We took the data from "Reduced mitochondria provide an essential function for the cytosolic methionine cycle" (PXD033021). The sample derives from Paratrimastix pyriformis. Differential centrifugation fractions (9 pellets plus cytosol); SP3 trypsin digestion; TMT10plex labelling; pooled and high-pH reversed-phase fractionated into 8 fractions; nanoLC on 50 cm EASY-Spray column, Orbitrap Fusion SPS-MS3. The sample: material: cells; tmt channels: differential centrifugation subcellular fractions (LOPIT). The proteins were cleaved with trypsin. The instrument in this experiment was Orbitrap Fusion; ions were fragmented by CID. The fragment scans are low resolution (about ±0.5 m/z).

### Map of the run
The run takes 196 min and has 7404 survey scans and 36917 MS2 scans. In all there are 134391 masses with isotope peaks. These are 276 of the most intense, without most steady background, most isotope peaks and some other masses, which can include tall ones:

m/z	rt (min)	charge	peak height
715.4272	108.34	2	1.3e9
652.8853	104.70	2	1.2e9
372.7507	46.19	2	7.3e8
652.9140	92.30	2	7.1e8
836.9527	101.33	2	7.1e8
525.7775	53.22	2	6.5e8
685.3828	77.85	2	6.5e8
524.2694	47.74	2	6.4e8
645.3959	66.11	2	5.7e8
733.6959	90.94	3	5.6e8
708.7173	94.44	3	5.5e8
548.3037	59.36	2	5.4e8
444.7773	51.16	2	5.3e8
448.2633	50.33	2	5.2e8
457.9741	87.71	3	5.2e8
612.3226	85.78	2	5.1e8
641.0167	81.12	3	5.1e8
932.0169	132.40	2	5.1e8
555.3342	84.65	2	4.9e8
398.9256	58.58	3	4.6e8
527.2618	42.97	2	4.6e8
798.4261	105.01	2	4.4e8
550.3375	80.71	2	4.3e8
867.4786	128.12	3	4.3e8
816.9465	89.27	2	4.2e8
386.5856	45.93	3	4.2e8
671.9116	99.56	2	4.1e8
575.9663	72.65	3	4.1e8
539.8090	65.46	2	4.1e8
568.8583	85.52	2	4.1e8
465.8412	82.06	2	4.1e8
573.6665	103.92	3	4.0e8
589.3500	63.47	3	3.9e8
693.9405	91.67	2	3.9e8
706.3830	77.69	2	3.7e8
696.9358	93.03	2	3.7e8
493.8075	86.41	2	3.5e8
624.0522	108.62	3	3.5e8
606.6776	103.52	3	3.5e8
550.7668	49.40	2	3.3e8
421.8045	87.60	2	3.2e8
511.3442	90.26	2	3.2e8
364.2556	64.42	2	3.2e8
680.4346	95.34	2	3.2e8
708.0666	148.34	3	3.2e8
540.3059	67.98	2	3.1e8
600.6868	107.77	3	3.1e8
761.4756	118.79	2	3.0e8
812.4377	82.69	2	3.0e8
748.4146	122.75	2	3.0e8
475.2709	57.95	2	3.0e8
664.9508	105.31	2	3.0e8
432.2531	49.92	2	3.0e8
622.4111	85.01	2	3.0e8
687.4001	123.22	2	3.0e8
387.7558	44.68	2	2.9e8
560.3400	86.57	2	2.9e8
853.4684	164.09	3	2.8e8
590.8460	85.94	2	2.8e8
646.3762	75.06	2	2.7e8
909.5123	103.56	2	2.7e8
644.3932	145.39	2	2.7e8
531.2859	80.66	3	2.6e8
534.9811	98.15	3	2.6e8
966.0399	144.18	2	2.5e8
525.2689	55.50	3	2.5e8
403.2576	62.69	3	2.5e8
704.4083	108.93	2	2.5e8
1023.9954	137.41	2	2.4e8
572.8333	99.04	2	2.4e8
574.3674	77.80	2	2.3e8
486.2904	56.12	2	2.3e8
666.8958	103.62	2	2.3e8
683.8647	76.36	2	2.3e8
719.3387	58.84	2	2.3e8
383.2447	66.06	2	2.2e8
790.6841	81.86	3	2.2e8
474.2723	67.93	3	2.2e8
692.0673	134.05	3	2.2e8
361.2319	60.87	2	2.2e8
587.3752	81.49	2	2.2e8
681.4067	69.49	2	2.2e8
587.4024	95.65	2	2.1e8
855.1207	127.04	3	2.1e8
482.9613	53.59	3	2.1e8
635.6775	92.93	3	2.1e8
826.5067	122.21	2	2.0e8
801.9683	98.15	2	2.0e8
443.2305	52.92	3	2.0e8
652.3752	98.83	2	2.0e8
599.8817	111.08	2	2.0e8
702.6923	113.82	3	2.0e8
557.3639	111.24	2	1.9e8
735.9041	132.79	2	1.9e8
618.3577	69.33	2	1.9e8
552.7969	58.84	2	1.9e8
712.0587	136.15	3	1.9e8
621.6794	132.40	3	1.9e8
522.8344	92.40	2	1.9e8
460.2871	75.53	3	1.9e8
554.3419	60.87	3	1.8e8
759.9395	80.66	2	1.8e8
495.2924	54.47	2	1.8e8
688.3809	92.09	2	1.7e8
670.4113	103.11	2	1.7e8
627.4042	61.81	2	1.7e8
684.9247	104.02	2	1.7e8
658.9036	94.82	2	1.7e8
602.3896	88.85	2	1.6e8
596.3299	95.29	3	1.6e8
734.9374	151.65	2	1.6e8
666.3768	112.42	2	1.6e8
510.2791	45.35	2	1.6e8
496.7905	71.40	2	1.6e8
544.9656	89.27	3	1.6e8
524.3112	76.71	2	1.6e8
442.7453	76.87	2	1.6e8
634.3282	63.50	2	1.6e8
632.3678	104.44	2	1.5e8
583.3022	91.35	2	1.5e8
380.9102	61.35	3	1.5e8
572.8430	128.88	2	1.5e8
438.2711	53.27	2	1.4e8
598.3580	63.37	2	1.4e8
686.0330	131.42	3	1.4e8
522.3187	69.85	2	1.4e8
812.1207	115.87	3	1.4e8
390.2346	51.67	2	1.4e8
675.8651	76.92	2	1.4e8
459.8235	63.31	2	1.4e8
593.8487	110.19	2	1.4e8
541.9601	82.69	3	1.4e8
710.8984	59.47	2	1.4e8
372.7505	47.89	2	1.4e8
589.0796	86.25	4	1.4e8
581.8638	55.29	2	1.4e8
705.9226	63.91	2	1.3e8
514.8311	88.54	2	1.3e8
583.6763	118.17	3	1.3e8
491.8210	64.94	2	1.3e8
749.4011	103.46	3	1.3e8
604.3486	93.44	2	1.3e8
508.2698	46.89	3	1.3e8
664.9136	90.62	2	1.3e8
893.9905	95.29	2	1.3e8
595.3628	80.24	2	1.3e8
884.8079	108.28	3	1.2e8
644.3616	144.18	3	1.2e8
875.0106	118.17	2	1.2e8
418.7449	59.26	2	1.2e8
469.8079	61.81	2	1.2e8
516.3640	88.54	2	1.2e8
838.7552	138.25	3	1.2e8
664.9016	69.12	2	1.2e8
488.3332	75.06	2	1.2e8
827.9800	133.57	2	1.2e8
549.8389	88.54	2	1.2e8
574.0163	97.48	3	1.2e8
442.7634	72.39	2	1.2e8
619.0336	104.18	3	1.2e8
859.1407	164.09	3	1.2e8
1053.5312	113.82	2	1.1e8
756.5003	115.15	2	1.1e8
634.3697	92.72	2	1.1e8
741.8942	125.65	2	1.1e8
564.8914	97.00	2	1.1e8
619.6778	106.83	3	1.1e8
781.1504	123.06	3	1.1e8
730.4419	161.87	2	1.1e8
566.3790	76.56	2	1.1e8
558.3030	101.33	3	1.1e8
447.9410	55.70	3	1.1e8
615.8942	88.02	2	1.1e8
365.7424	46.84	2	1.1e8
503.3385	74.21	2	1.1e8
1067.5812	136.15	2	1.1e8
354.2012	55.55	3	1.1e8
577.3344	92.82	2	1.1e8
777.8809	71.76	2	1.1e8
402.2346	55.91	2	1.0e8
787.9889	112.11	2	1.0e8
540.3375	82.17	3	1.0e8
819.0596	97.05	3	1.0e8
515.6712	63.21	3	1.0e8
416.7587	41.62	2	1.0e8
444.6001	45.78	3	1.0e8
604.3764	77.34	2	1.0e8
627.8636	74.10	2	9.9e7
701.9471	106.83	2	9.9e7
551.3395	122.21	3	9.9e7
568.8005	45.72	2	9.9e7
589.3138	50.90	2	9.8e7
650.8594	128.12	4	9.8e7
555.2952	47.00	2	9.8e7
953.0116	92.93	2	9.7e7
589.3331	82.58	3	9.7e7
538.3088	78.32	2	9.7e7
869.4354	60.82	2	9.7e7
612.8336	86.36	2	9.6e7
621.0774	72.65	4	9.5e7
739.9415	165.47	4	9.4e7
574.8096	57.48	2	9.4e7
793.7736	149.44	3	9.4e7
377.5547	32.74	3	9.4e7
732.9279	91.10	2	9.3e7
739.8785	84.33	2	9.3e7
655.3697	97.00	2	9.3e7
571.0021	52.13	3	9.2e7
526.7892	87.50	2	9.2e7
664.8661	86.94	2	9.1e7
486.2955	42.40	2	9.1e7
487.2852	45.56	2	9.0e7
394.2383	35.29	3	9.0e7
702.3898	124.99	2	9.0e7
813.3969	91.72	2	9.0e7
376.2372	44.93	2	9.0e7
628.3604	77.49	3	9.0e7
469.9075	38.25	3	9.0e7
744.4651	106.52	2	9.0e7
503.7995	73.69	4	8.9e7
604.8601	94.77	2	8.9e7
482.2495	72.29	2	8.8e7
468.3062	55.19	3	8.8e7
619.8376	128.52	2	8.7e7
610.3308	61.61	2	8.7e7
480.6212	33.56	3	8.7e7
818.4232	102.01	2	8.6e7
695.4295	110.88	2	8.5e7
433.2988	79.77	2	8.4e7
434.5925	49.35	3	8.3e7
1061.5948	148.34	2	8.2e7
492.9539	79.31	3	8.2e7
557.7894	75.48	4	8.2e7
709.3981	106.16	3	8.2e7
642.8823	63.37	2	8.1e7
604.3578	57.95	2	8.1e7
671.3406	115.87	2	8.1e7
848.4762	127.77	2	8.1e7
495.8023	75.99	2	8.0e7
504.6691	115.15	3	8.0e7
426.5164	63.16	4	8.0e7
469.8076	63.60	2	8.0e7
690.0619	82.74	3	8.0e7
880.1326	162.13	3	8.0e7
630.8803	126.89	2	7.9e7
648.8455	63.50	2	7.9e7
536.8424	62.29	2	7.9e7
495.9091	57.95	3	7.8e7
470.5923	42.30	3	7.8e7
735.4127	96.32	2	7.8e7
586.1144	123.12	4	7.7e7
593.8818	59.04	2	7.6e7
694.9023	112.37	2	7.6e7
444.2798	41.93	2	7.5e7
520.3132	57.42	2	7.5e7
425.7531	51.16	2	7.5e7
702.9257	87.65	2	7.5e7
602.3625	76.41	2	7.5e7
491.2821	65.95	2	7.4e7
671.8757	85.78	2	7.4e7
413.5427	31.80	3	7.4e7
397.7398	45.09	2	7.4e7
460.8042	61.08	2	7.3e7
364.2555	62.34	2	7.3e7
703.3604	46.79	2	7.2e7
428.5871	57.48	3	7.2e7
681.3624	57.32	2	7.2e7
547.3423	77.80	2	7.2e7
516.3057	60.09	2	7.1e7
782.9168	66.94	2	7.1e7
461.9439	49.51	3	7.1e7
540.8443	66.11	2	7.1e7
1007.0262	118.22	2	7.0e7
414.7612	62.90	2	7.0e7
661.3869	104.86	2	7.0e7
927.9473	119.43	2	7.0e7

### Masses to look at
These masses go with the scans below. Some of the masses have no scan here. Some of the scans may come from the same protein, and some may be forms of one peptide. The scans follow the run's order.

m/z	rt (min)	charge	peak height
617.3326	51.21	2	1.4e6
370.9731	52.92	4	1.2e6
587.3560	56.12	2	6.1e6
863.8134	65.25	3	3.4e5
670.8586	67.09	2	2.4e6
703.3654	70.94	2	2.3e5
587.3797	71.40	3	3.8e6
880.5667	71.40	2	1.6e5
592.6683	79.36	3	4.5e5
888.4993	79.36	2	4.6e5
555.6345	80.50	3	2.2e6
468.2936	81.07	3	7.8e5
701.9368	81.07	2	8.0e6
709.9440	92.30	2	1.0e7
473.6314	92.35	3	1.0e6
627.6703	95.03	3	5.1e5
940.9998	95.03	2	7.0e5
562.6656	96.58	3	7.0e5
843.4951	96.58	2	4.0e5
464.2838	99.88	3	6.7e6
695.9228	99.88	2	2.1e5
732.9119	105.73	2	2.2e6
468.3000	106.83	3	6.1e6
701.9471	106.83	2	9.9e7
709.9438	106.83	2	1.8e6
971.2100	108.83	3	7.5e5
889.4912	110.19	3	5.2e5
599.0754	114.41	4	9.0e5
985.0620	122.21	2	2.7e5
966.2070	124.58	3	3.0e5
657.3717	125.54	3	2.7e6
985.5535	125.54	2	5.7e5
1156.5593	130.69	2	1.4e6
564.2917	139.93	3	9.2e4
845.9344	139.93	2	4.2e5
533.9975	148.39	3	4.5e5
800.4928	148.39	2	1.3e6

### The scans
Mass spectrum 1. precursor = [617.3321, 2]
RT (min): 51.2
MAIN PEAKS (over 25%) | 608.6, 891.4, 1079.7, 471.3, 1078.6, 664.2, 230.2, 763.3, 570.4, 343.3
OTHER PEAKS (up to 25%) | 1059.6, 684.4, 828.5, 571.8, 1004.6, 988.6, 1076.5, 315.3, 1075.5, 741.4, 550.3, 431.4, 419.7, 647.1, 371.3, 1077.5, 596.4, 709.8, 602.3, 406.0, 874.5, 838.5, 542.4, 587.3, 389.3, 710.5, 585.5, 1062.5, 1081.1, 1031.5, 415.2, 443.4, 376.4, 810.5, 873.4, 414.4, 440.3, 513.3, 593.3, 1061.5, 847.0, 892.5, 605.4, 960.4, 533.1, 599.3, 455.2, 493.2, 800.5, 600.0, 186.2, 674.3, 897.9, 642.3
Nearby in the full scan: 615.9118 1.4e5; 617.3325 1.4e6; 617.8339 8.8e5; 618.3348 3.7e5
Putative peptide: [+229.1629]-LQVNGSC[+57.0215]AR (high, 99%)
Source protein: 40S ribosomal protein S25 (PAPYR_1812, A0ABQ8UUD8)
Peak labels:
315.3 a1
343.3 b1
443.4 a2
471.3 b2
493.2 y4
542.4 a3
550.3 y5
570.4 b3
608.6 prec-H2O^2
664.2 y6
684.4 b4
741.4 b5
763.3 y7
800.5 a6
810.5 b6-H2O
828.5 b6
873.4 y8-H2O
874.5 y8-NH3
891.4 y8
892.5 y8+i
988.6 b7
1059.6 b8

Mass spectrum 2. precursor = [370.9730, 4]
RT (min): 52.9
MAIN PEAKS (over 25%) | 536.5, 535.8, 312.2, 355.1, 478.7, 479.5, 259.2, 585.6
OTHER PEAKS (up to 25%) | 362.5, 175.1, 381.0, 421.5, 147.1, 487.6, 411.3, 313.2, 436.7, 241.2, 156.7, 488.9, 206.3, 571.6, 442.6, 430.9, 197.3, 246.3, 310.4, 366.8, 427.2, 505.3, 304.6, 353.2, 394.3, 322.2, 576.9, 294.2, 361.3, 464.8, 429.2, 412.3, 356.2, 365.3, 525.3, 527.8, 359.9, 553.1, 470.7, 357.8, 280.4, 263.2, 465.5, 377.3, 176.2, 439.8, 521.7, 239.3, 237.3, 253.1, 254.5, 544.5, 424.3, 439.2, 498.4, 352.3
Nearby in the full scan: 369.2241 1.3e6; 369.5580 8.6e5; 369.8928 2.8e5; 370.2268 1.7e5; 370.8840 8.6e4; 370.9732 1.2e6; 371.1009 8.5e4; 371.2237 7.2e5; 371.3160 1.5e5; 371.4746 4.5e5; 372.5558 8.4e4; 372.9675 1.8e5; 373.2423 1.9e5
Putative peptide: [+229.1629]-FQVRPVNVHR (high, 99%)
Source protein: aspartyl aminopeptidase (PAPYR_2883, A0ABQ8UV87)
Peak labels:
156.7 y2^2
175.1 y1
206.3 y3^2
312.2 y2
377.3 b1
381.0 b4^2
411.3 y3
412.3 y3+i
478.7 b6^2
488.9 y8^2
505.3 b2
525.3 y4
535.8 b7^2
585.6 b8^2

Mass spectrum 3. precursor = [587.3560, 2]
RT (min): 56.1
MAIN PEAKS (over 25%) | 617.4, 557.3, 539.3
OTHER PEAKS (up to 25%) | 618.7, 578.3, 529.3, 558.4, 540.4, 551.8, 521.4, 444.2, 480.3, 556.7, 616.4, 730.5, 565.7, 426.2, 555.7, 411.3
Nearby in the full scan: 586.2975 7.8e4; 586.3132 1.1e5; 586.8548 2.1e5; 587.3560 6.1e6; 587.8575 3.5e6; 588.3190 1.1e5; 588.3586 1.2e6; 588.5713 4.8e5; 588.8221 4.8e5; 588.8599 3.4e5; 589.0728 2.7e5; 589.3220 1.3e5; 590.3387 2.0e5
Putative peptide: LTQTIPSGK[+229.1629] (medium, 80%)
Source protein: 40S ribosomal protein S25 (PAPYR_1812, A0ABQ8UUD8), if the peptide is right
Peak labels:
444.2 b4
529.3 a5
539.3 b5-H2O
557.3 b5
558.4 b5+i
578.3 prec-H2O^2
617.4 y4

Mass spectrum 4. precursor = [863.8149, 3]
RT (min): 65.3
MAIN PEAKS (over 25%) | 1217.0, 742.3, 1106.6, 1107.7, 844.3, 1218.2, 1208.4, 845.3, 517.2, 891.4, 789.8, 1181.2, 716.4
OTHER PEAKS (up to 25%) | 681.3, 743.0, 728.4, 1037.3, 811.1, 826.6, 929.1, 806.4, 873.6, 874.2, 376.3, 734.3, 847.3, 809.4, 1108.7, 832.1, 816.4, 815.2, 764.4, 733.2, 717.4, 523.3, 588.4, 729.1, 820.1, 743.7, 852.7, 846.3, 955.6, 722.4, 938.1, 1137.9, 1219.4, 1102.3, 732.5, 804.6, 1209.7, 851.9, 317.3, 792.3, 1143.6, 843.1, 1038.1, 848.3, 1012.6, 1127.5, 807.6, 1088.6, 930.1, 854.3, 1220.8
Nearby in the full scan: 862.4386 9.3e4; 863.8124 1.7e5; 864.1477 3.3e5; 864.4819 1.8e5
Putative peptide: [+229.1629]-SAEAQQPANK[+229.1629]PAEQSAFK[+229.1629] (high, 99%)
Source protein: Uncharacterized protein (PAPYR_7645, A0ABQ8UCI9)
Peak labels:
317.3 b1
376.3 y1
517.2 b3
523.3 y2
588.4 b4
681.3 y4
716.4 b5
717.4 b5+i
732.5 y9^2
742.3 b10^2
809.4 y5
826.6 b12^2
844.3 b6
873.6 y12^2
1012.6 b8
1037.3 y15^2
1088.6 y8-H2O
1106.6 y8

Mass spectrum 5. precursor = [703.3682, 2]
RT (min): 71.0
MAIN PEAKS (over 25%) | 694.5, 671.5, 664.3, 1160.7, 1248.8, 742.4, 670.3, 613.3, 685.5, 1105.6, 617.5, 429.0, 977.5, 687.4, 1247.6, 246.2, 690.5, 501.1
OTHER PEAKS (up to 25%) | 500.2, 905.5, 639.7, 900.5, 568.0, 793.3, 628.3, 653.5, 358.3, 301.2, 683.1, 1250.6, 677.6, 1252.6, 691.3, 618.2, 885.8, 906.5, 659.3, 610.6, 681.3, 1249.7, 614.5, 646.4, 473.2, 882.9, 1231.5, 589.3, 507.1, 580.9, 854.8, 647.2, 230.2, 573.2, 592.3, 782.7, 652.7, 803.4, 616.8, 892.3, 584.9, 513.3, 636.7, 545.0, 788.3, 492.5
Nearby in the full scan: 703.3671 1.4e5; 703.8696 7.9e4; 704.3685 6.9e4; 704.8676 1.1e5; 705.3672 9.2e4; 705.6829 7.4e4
Putative peptide: [+229.1629]-AGAALEGTMEAR (high, 99%)
Source protein: Uncharacterized protein (PAPYR_7645, A0ABQ8UCI9)
Peak labels:
246.2 y2
301.2 b1
358.3 b2
429.0 b3
500.2 b4
589.3 y5-H2O
613.3 b5
664.3 y6
694.5 prec-H2O^2
742.4 b6
793.3 y7
900.5 b8
977.5 y9
1105.6 y11
1160.7 b10
1231.5 b11

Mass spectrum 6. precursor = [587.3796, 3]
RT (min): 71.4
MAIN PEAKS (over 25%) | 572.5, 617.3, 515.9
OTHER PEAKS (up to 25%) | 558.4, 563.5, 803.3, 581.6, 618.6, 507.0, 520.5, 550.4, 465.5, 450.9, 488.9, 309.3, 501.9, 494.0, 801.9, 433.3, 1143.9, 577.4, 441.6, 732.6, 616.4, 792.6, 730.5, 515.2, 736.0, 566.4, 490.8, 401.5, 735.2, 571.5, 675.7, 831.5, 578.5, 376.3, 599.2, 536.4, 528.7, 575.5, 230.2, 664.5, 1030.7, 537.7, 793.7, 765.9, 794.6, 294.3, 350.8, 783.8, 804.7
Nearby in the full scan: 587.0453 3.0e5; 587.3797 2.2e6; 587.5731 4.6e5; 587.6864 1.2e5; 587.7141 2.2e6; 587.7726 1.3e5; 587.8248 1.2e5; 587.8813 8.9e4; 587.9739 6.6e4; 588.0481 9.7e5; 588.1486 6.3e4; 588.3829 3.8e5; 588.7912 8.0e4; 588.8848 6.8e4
Putative peptide: [+229.1629]-K[+229.1629]LTQTIPSGK[+229.1629] (high, 99%)
Source protein: 40S ribosomal protein S25 (PAPYR_1812, A0ABQ8UUD8)
Peak labels:
309.3 y4^2
376.3 y1
401.5 b3^2
433.3 y2
465.5 b4^2
507.0 b5-H2O^2
515.9 b5^2
520.5 y3
563.5 b6-H2O^2
572.5 b6^2
581.6 prec-H2O^3
617.3 y4
730.5 y5
831.5 y6
1143.9 b6

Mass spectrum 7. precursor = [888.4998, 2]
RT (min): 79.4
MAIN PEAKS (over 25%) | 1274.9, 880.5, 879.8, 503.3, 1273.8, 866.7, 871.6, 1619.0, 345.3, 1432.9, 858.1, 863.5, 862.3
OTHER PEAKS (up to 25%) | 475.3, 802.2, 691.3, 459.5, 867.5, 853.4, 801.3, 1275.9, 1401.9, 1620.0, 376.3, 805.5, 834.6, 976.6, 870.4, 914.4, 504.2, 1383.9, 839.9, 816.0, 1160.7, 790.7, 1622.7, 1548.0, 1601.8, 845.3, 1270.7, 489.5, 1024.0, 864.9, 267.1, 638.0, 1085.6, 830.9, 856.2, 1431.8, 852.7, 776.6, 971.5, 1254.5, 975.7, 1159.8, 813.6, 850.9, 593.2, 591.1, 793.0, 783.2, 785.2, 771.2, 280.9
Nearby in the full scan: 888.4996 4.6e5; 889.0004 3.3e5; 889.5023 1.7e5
Putative peptide: [+229.1629]-DGTPSNLGNTTLK[+229.1629] (high, 99%)
Source protein: Endonuclease/exonuclease/phosphatase domain-containing protein (PAPYR_3151, A0ABQ8UQH1)
Peak labels:
345.3 b1
376.3 y1
475.3 a3
489.5 y2
503.3 b3
504.2 b3+i
691.3 y4
783.2 b6-H2O
801.3 b6
805.5 y5
879.8 prec-H2O^2
914.4 b7
971.5 b8
975.7 y7
1085.6 b9
1159.8 y9-NH3
1270.7 b11-NH3
1273.8 y10
1383.9 b12-NH3
1431.8 y12

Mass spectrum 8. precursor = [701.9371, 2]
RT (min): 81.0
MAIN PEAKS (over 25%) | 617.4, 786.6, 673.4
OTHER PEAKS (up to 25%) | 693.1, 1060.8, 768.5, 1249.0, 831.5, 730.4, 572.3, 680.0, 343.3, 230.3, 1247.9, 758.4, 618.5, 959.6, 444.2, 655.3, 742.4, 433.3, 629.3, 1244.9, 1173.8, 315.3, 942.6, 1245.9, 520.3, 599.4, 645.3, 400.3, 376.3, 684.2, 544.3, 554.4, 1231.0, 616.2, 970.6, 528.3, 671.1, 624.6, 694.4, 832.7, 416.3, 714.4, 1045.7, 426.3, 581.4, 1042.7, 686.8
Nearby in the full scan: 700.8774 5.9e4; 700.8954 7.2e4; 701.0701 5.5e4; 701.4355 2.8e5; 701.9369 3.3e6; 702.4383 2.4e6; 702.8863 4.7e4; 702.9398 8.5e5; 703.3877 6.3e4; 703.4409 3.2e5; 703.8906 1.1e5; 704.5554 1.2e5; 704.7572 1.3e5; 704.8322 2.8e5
Relative to scan 6, the neutral mass is about 357.26 Da lighter. Shared peaks include scan 6's y1, y2, y3, y4, y5 and y6. Shifted by that mass: scan 6's b6 to 786.6 (b5 here).
Putative peptide: [+229.1629]-LTQTIPSGK[+229.1629] (high, 99%)
Source protein: 40S ribosomal protein S25 (PAPYR_1812, A0ABQ8UUD8)
Peak labels:
315.3 a1
343.3 b1
376.3 y1
433.3 y2
444.2 b2
520.3 y3
572.3 b3
599.4 y4-H2O
617.4 y4
618.5 y4+i
645.3 a4
655.3 b4-H2O
673.4 b4
693.1 prec-H2O^2
730.4 y5
758.4 a5
768.5 b5-H2O
786.6 b5
831.5 y6
832.7 y6+i
959.6 y7
1060.8 y8

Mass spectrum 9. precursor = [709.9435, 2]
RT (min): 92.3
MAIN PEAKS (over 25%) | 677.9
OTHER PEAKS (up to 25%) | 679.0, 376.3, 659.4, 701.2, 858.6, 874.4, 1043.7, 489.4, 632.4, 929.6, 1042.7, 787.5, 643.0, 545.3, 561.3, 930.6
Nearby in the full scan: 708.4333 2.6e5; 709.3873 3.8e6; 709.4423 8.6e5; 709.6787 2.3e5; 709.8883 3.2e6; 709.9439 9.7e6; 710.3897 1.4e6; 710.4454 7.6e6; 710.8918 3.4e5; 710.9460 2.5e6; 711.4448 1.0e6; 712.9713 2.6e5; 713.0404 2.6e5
Putative peptide: [+229.1629]-M[+15.9949]LAAQGLIK[+229.1629] (fairly high, 90%)
Source protein: 40S ribosomal protein S25 (PAPYR_1812, A0ABQ8UUD8)
Peak labels:
376.3 y1
489.4 y2
561.3 b3
632.4 b4
659.4 y4
701.2 prec-H2O^2

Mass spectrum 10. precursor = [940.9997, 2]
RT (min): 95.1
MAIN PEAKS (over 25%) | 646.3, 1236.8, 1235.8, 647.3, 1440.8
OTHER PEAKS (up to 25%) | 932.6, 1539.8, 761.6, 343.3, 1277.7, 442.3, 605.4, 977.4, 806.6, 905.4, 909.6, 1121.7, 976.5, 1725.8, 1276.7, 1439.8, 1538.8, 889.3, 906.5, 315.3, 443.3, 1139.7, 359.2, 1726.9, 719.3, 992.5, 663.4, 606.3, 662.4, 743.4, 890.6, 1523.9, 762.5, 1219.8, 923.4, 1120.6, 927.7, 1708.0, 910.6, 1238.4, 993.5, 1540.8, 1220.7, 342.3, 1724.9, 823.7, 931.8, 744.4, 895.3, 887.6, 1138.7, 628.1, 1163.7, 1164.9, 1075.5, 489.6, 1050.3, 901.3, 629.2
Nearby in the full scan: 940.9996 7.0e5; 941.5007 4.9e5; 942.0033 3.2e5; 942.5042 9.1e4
Putative peptide: [+229.1629]-IVYGGSVSGAN[+0.9840]SAELAR (high, 99%)
Source protein: Triosephosphate isomerase (TPI, A0SNX0)
Peak labels:
315.3 a1
342.3 y3-NH3
343.3 b1
359.2 y3
442.3 b2
605.4 b3
606.3 b3+i
646.3 y6
647.3 y6+i
662.4 b4
719.3 b5
743.4 y7-H2O
761.6 y7
762.5 y7+i
806.6 b6
887.6 b7-H2O
889.3 y9
905.4 b7
906.5 b7+i
976.5 y10
992.5 b8
993.5 b8+i
1075.5 y11
1120.6 b10
1219.8 y13
1220.7 y13+i
1235.8 b11
1276.7 y14
1439.8 y15
1538.8 y16

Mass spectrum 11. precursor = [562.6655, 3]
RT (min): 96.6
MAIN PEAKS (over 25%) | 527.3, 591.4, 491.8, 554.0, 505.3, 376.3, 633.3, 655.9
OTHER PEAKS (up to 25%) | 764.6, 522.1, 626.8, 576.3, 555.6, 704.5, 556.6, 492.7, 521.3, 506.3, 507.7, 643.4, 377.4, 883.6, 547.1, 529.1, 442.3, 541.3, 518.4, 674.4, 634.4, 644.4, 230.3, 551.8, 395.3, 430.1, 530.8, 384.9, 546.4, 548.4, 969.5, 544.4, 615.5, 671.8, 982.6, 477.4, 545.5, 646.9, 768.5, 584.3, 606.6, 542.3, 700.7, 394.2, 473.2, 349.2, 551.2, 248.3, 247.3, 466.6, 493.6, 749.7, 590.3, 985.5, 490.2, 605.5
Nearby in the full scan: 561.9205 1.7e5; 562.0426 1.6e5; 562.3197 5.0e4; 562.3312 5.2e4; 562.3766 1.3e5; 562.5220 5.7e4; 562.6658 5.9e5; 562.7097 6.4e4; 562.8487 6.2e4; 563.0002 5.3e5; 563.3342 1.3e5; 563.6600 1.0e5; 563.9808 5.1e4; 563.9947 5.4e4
Putative peptide: [+229.1629]-TGPVLADVAGAEK[+229.1629] (high, 99%)
Source protein: Cep57 centrosome localisation domain-containing protein (PAPYR_2773, A0ABQ8UQZ1)
Peak labels:
376.3 y1
377.4 y1+i
442.3 b7^2
491.8 b8^2
505.3 y2
506.3 y2+i
527.3 b9^2
551.8 y9^2
555.6 b10^2
576.3 y3
584.3 b4
591.4 b11^2
633.3 y4
634.4 y4+i
655.9 b12^2
704.5 y5
768.5 b6
883.6 b7
982.6 b8

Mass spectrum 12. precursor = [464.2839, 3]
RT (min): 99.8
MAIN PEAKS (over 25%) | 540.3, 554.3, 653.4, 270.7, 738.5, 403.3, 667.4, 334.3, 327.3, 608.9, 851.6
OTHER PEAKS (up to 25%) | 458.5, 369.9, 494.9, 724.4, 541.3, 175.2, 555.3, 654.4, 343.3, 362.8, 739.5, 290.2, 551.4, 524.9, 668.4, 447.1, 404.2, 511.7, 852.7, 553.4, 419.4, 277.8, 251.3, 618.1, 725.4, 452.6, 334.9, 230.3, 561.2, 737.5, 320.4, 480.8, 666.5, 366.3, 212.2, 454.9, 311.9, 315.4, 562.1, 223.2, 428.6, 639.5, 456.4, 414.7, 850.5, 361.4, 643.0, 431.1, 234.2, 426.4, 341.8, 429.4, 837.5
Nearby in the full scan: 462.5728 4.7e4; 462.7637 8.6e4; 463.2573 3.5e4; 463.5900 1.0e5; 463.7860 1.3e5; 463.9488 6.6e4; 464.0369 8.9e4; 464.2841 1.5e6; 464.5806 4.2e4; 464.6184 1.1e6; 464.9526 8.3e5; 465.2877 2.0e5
Putative peptide: [+229.1629]-IPNLAIHLDR (high, 99%)
Source protein: aspartyl aminopeptidase (PAPYR_2883, A0ABQ8UV87)
Peak labels:
175.2 y1
270.7 y4^2
290.2 y2
327.3 y5^2
334.3 b4^2
343.3 b1
362.8 y6^2
369.9 b5^2
403.3 y3
404.2 y3+i
419.4 y7^2
458.5 prec-H2O^3
494.9 b7^2
524.9 y9^2
540.3 y4
541.3 y4+i
551.4 b8^2
554.3 b3
555.3 b3+i
608.9 b9^2
639.5 a4
653.4 y5
654.4 y5+i
667.4 b4
668.4 b4+i
724.4 y6
725.4 y6+i
738.5 b5
739.5 b5+i
837.5 y7
851.6 b6
852.7 b6+i

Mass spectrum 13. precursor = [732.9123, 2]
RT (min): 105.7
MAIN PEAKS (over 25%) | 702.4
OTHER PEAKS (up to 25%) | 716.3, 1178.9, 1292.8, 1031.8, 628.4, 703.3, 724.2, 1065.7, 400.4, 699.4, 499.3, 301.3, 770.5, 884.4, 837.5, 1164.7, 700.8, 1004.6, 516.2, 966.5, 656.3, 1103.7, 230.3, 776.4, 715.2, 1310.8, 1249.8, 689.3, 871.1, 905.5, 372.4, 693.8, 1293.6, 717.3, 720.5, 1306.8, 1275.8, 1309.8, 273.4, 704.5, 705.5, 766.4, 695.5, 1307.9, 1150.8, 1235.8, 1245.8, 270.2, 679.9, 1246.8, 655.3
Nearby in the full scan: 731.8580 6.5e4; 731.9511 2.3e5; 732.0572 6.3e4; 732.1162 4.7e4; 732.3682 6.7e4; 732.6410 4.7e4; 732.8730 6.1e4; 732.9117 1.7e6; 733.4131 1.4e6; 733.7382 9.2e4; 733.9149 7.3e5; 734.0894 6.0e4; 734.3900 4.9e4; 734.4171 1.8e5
Putative peptide: no confident match

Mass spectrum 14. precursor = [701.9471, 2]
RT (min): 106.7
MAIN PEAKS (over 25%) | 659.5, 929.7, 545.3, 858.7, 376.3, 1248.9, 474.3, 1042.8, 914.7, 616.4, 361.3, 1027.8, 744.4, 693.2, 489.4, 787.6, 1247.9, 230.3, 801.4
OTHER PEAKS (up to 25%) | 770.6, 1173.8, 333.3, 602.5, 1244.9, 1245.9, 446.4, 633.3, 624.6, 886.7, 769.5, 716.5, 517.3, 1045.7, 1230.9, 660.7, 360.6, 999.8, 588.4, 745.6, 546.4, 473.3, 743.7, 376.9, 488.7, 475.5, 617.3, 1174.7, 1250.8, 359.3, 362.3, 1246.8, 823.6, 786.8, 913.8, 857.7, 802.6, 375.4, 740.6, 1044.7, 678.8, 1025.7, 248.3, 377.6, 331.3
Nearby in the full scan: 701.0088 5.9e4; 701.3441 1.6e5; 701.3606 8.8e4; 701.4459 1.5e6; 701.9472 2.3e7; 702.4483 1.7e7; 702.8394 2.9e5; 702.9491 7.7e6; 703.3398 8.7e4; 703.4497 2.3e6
Against scan 9, this peptide measures about 15.99 Da lighter. The peaks in common include scan 9's y1, y2 and y4. Shifted by that mass: scan 9's b3 to 545.3, b4 to 616.4.
Putative peptide: [+229.1629]-MLAAQGLIK[+229.1629] (high, 99%)
Source protein: 40S ribosomal protein S25 (PAPYR_1812, A0ABQ8UUD8)
Peak labels:
333.3 a1
359.3 y1-NH3
361.3 b1
362.3 b1+i
376.3 y1
446.4 a2
474.3 b2
475.5 b2+i
489.4 y2
517.3 a3
545.3 b3
546.4 b3+i
588.4 a4
602.5 y3
616.4 b4
617.3 b4+i
659.5 y4
693.2 prec-H2O^2
716.5 a5
744.4 b5
745.6 b5+i
769.5 y5-H2O
770.6 y5-NH3
787.6 y5
801.4 b6
802.6 b6+i
858.7 y6
886.7 a7
914.7 b7
929.7 y7
1025.7 y8-NH3
1027.8 b8
1042.8 y8

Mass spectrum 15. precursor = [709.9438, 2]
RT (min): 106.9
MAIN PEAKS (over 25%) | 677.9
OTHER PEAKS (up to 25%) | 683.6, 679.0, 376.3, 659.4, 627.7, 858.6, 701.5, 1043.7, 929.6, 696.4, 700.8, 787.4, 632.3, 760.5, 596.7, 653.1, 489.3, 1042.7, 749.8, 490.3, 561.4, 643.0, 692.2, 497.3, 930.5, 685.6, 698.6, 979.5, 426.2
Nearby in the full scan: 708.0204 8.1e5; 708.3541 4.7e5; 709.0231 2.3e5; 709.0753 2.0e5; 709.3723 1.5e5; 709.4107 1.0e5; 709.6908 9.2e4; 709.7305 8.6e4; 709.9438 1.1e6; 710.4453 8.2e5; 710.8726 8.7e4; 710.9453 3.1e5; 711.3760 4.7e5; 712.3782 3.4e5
Compared with scan 14, the neutral mass is about 15.99 Da heavier. The peaks in common include that scan's y1, y4 and y6.
Putative peptide: [+229.1629]-M[+15.9949]LAAQGLIK[+229.1629] (fairly high, 90%)
Source protein: 40S ribosomal protein S25 (PAPYR_1812, A0ABQ8UUD8)
Peak labels:
376.3 y1
659.4 y4
858.6 y6

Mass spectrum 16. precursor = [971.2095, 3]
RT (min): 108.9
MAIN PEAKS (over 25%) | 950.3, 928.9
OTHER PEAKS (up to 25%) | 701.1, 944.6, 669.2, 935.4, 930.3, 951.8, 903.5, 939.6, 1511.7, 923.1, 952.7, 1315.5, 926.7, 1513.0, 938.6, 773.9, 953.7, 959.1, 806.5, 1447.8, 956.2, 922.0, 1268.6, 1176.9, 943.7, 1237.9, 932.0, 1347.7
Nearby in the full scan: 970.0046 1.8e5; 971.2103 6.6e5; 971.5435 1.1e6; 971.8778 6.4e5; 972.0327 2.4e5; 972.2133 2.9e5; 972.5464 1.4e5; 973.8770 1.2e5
Putative peptide: [+229.1629]-M[+15.9949]LAAQGLIK[+229.1629]PISVNSSQM[+15.9949]IYTR (low, 60%)
Source protein: 40S ribosomal protein S25 (PAPYR_1812, A0ABQ8UUD8), if the peptide is right
Peak labels:
701.1 b9^2
930.3 b7
935.4 y14^2
1511.7 y13

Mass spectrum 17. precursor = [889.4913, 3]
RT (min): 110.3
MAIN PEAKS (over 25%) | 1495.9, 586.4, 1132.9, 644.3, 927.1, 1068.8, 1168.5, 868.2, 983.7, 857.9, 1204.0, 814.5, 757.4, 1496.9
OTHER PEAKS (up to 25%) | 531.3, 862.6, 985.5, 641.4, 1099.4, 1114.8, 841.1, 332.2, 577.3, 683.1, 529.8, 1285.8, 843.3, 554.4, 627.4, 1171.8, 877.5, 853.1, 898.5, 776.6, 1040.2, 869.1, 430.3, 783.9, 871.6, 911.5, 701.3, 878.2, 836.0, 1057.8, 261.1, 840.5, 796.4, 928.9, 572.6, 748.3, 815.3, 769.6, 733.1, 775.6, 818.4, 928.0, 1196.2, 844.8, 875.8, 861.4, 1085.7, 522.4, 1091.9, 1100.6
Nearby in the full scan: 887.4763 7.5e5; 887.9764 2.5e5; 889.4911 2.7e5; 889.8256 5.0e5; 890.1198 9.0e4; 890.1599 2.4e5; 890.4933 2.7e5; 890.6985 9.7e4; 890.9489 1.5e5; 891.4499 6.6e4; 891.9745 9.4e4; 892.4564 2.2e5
Putative peptide: M[+15.9949]LAAQGLIK[+229.1629]PISVNSSQMIYTR (high, 99%)
Source protein: 40S ribosomal protein S25 (PAPYR_1812, A0ABQ8UUD8)
Peak labels:
261.1 b2
332.2 b3
531.3 b5
586.4 b9^2
701.3 b7
748.3 y13^2
775.6 b13-H2O^2
796.4 b8-H2O
814.5 b8
840.5 y21^3
898.5 y7
927.1 y14^2
928.9 b16^2
983.7 y15^2
985.5 y8
1040.2 y16^2
1068.8 y17^2
1099.4 y9
1100.6 y9+i
1114.8 b19^2
1132.9 y18^2
1168.5 y19^2
1171.8 b9
1196.2 b20^2
1204.0 y20^2
1285.8 y11
1495.9 y13
1496.9 y13+i

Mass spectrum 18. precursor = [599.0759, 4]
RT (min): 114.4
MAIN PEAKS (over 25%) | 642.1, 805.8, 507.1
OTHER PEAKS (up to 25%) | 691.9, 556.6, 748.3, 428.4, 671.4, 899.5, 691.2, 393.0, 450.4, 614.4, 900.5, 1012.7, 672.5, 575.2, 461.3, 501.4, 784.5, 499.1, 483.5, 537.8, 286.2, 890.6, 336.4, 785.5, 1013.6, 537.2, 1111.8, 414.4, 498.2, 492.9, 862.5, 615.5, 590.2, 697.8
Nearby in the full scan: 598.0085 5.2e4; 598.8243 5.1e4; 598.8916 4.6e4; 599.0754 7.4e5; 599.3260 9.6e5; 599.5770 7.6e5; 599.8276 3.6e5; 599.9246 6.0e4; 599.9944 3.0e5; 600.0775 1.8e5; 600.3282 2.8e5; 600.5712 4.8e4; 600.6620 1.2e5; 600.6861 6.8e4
Putative peptide: [+229.1629]-ALSLGLDIVPC[+57.0215]IGEHREER (high, 99%)
Source protein: Triosephosphate isomerase (TPI, A0SNX0)
Peak labels:
393.0 b6^2
428.4 y6^2 or y10^3
450.4 b7^2
461.3 y11^3
499.1 y12^3
501.4 b3
507.1 b8^2
556.6 b9^2
575.2 y14^3
614.4 b4
615.5 b4+i
642.1 y10^2
671.4 b5
672.5 b5+i
691.2 y11^2
748.3 y12^2
784.5 b6
785.5 b6+i
805.8 y13^2
899.5 b7
900.5 b7+i
1012.7 b8
1013.6 b8+i

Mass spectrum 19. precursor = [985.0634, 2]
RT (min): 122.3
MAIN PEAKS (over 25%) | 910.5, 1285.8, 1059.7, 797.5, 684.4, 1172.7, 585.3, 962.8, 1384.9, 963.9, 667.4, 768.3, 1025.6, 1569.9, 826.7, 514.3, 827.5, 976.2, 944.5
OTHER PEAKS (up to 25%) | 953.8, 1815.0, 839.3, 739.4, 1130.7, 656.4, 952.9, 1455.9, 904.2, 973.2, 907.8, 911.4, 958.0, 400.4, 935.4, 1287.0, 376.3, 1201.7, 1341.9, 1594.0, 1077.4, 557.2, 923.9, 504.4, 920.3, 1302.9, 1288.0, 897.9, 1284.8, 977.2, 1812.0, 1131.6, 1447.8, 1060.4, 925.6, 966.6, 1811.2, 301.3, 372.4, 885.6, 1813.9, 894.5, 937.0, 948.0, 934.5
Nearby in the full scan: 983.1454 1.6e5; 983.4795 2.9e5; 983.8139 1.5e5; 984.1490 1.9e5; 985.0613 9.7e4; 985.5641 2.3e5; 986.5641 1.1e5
Putative peptide: [+229.1629]-AVNAVLFDAATYQK[+229.1629] (high, 99%)
Source protein: 40S ribosomal protein S25 (PAPYR_1812, A0ABQ8UUD8)
Peak labels:
301.3 b1
372.4 a2
376.3 y1
400.4 b2
504.4 y2
514.3 b3
585.3 b4
656.4 a5
667.4 y3
684.4 b5
768.3 y4
797.5 b6
839.3 y5
910.5 y6
911.4 y6+i
944.5 b7
976.2 prec-H2O^2
1025.6 y7
1059.7 b8
1130.7 b9
1131.6 b9+i
1172.7 y8
1201.7 b10
1284.8 b11-H2O
1285.8 y9
1287.0 y9+i
1302.9 b11
1384.9 y10
1447.8 b12-H2O
1455.9 y11
1569.9 y12
1594.0 b13

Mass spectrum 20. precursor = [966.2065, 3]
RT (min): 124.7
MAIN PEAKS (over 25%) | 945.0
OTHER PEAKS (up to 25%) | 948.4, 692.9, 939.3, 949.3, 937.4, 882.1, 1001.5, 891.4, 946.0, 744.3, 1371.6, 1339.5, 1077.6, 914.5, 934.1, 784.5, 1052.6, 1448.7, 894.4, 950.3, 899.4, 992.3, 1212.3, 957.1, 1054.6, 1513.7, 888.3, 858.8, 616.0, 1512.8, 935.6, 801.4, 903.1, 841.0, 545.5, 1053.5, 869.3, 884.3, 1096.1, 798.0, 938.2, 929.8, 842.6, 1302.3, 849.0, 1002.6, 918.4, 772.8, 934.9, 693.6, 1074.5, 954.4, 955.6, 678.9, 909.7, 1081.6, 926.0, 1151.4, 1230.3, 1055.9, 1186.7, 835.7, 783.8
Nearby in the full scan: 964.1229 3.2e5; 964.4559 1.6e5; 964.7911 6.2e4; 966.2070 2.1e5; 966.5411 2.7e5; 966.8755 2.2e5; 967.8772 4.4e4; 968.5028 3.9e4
Putative peptide: [+229.1629]-MLAAQGLIK[+229.1629]PISVN[+0.9840]SSQM[+15.9949]IYTR (fairly high, 90%); alternatively [+229.1629]-MLAAQGLIK[+229.1629]PISVNSSQ[+0.9840]M[+15.9949]IYTR (very low, 5%)
Source protein: 40S ribosomal protein S25 (PAPYR_1812, A0ABQ8UUD8)
Peak labels, taking the likeliest candidate:
692.9 b9^2
744.3 b5
798.0 b11^2
801.4 b6
935.6 y14^2
948.4 b14^2
1001.5 y8
1002.6 y8+i
1212.3 y20^2
1512.8 y13
1513.7 y13+i

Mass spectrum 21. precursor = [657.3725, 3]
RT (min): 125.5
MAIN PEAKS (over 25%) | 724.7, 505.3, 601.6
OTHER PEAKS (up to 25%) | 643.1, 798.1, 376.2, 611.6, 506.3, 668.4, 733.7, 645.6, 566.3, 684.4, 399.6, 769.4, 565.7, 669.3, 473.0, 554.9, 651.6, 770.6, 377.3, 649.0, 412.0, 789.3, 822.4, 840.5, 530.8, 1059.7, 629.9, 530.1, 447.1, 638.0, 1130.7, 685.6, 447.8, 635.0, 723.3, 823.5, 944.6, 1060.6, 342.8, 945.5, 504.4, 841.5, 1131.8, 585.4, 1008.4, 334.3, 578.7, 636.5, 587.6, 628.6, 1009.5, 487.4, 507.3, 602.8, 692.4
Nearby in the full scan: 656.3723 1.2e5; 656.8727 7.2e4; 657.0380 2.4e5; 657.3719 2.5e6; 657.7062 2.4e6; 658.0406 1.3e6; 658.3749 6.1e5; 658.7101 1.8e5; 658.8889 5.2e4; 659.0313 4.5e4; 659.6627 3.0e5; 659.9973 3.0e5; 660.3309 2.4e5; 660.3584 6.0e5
Compared with scan 19, the neutral mass is about 0.98 Da heavier. Recurring here: that scan's b5, b7, b8, b9 and y1.
Putative peptide: [+229.1629]-AVNAVLFDAATYQ[+0.9840]K[+229.1629] (high, 98%)
Source protein: 40S ribosomal protein S25 (PAPYR_1812, A0ABQ8UUD8)
Peak labels:
376.2 y1
377.3 y1+i
473.0 b7^2
505.3 y2
506.3 y2+i
601.6 b10^2
668.4 y3
669.3 y3+i
684.4 b5
685.6 b5+i
724.7 b12-H2O^2
733.7 b12^2
769.4 y4
770.6 y4+i
798.1 b13^2
822.4 y5-H2O
823.5 y5-H2O+i
840.5 y5
841.5 y5+i
944.6 b7
1059.7 b8
1060.6 b8+i
1130.7 b9
1131.8 b9+i

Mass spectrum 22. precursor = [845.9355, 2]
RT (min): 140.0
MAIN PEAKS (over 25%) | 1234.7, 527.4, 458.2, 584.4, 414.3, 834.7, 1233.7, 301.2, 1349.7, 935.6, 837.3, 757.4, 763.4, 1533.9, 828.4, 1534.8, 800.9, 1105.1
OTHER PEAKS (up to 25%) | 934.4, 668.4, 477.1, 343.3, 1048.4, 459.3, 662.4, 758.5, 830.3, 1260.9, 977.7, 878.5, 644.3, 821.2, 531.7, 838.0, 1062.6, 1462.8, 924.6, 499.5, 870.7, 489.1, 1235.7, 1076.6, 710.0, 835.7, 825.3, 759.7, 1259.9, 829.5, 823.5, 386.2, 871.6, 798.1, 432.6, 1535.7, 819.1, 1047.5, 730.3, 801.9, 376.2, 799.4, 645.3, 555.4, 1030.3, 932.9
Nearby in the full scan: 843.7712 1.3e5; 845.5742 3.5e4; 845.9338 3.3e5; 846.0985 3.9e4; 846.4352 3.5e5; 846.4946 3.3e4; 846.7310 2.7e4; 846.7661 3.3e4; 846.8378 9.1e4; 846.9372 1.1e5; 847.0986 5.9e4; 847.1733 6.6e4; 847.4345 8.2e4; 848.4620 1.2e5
Putative peptide: [+229.1629]-LDWLLC[+57.0215]SAAC[+57.0215]PR (high, 99%)
Source protein: Endonuclease/exonuclease/phosphatase domain-containing protein (PAPYR_3151, A0ABQ8UQH1)
Peak labels:
343.3 b1
414.3 y3-H2O
458.2 b2
459.3 b2+i
644.3 b3 or y6-NH3
757.4 b4
821.2 y7
837.3 prec-H2O^2
870.7 b5
934.4 y8
1047.5 y9
1233.7 y10

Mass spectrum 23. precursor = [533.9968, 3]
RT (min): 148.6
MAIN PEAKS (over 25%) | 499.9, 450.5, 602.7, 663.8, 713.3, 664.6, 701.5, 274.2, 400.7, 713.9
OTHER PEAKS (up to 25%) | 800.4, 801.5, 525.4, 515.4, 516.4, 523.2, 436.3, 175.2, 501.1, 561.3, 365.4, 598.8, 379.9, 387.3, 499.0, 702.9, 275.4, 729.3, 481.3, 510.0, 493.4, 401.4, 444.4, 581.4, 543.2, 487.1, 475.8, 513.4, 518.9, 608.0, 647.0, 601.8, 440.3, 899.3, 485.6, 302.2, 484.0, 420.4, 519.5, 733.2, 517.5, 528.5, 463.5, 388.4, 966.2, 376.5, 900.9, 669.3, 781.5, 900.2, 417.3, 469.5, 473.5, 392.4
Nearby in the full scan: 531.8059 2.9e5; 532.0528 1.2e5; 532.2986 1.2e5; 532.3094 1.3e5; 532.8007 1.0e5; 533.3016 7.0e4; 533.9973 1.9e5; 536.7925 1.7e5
Putative peptide: [+229.1629]-AFLPAAVVSQLVR (high, 99%)
Source protein: Uncharacterized protein (PAPYR_7645, A0ABQ8UCI9)
Peak labels:
175.2 y1
274.2 y2
365.4 b5^2
387.3 y3
400.7 y7^2 or b6^2
420.4 a2
436.3 y8^2
450.5 b7^2
499.9 b8^2
515.4 y4
561.3 b3
602.7 y5
663.8 b11^2
701.5 y6
713.3 b12^2
800.4 b6 or y7

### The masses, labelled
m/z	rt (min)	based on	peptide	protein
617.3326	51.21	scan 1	[+229.1629]-LQVNGSC[+57.0215]AR	40S ribosomal protein S25 (A0ABQ8UUD8)
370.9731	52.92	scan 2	[+229.1629]-FQVRPVNVHR	aspartyl aminopeptidase (A0ABQ8UV87)
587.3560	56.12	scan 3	LTQTIPSGK[+229.1629] (uncertain)	40S ribosomal protein S25 (A0ABQ8UUD8), if the peptide is right
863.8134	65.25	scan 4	[+229.1629]-SAEAQQPANK[+229.1629]PAEQSAFK[+229.1629]	Uncharacterized protein (A0ABQ8UCI9)
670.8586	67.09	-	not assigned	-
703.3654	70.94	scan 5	[+229.1629]-AGAALEGTMEAR	Uncharacterized protein (A0ABQ8UCI9)
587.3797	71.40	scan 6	[+229.1629]-K[+229.1629]LTQTIPSGK[+229.1629]	40S ribosomal protein S25 (A0ABQ8UUD8)
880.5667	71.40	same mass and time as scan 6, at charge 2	[+229.1629]-K[+229.1629]LTQTIPSGK[+229.1629]	40S ribosomal protein S25 (A0ABQ8UUD8)
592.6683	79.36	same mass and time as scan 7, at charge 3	[+229.1629]-DGTPSNLGNTTLK[+229.1629]	Endonuclease/exonuclease/phosphatase domain-containing protein (A0ABQ8UQH1)
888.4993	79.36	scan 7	[+229.1629]-DGTPSNLGNTTLK[+229.1629]	Endonuclease/exonuclease/phosphatase domain-containing protein (A0ABQ8UQH1)
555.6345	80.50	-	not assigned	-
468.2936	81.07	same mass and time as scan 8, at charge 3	[+229.1629]-LTQTIPSGK[+229.1629]	40S ribosomal protein S25 (A0ABQ8UUD8)
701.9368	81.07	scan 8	[+229.1629]-LTQTIPSGK[+229.1629]	40S ribosomal protein S25 (A0ABQ8UUD8)
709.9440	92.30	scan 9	[+229.1629]-M[+15.9949]LAAQGLIK[+229.1629]	40S ribosomal protein S25 (A0ABQ8UUD8)
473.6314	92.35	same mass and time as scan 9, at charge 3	[+229.1629]-M[+15.9949]LAAQGLIK[+229.1629]	40S ribosomal protein S25 (A0ABQ8UUD8)
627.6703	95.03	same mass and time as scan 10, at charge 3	[+229.1629]-IVYGGSVSGAN[+0.9840]SAELAR	TPI
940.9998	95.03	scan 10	[+229.1629]-IVYGGSVSGAN[+0.9840]SAELAR	TPI
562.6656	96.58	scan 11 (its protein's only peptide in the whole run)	[+229.1629]-TGPVLADVAGAEK[+229.1629]	Cep57 centrosome localisation domain-containing protein (A0ABQ8UQZ1) (rests on one peptide)
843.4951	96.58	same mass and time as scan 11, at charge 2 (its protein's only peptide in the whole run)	[+229.1629]-TGPVLADVAGAEK[+229.1629]	Cep57 centrosome localisation domain-containing protein (A0ABQ8UQZ1) (rests on one peptide)
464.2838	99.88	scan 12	[+229.1629]-IPNLAIHLDR	aspartyl aminopeptidase (A0ABQ8UV87)
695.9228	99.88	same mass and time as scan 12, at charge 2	[+229.1629]-IPNLAIHLDR	aspartyl aminopeptidase (A0ABQ8UV87)
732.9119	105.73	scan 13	not assigned	-
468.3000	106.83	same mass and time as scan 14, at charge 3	[+229.1629]-MLAAQGLIK[+229.1629]	40S ribosomal protein S25 (A0ABQ8UUD8)
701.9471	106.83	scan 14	[+229.1629]-MLAAQGLIK[+229.1629]	40S ribosomal protein S25 (A0ABQ8UUD8)
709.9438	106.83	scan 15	[+229.1629]-M[+15.9949]LAAQGLIK[+229.1629]	40S ribosomal protein S25 (A0ABQ8UUD8)
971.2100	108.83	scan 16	[+229.1629]-M[+15.9949]LAAQGLIK[+229.1629]PISVNSSQM[+15.9949]IYTR (uncertain)	40S ribosomal protein S25 (A0ABQ8UUD8), if the peptide is right
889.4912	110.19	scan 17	M[+15.9949]LAAQGLIK[+229.1629]PISVNSSQMIYTR	40S ribosomal protein S25 (A0ABQ8UUD8)
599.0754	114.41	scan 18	[+229.1629]-ALSLGLDIVPC[+57.0215]IGEHREER	TPI
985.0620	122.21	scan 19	[+229.1629]-AVNAVLFDAATYQK[+229.1629]	40S ribosomal protein S25 (A0ABQ8UUD8)
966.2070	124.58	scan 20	[+229.1629]-MLAAQGLIK[+229.1629]PISVN[+0.9840]SSQM[+15.9949]IYTR (site uncertain)	40S ribosomal protein S25 (A0ABQ8UUD8)
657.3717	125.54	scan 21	[+229.1629]-AVNAVLFDAATYQ[+0.9840]K[+229.1629]	40S ribosomal protein S25 (A0ABQ8UUD8)
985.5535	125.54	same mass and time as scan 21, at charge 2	[+229.1629]-AVNAVLFDAATYQ[+0.9840]K[+229.1629]	40S ribosomal protein S25 (A0ABQ8UUD8)
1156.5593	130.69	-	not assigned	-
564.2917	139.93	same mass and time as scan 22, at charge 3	[+229.1629]-LDWLLC[+57.0215]SAAC[+57.0215]PR	Endonuclease/exonuclease/phosphatase domain-containing protein (A0ABQ8UQH1)
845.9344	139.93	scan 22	[+229.1629]-LDWLLC[+57.0215]SAAC[+57.0215]PR	Endonuclease/exonuclease/phosphatase domain-containing protein (A0ABQ8UQH1)
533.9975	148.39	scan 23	[+229.1629]-AFLPAAVVSQLVR	Uncharacterized protein (A0ABQ8UCI9)
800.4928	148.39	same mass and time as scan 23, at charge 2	[+229.1629]-AFLPAAVVSQLVR	Uncharacterized protein (A0ABQ8UCI9)

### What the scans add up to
- Scans 1, 6, 8, 9, 14, 15, 17, 19, 20 and 21: 6 peptides of 40S ribosomal protein S25 (PAPYR_1812, A0ABQ8UUD8). These scans cover residues 31-53, 64-72 and 77-98 of its 112 residues. Scans 3 and 16 may belong here too.
- Scans 2 and 12: 2 peptides of aspartyl aminopeptidase (PAPYR_2883, A0ABQ8UV87). These scans cover residues 134-143 and 148-157 of its 445 residues.
- Scans 4, 5 and 23: 3 peptides of Uncharacterized protein (PAPYR_7645, A0ABQ8UCI9). These scans cover residues 678-695, 994-1005 and 1142-1154 of its 1928 residues.
- Scans 7 and 22: 2 peptides of Endonuclease/exonuclease/phosphatase domain-containing protein (PAPYR_3151, A0ABQ8UQH1). These scans cover residues 59-71 and 327-338 of its 399 residues.
- Scans 10 and 18: 2 peptides of Triosephosphate isomerase (TPI, A0SNX0). These scans cover residues 119-137 and 209-225 of its 256 residues.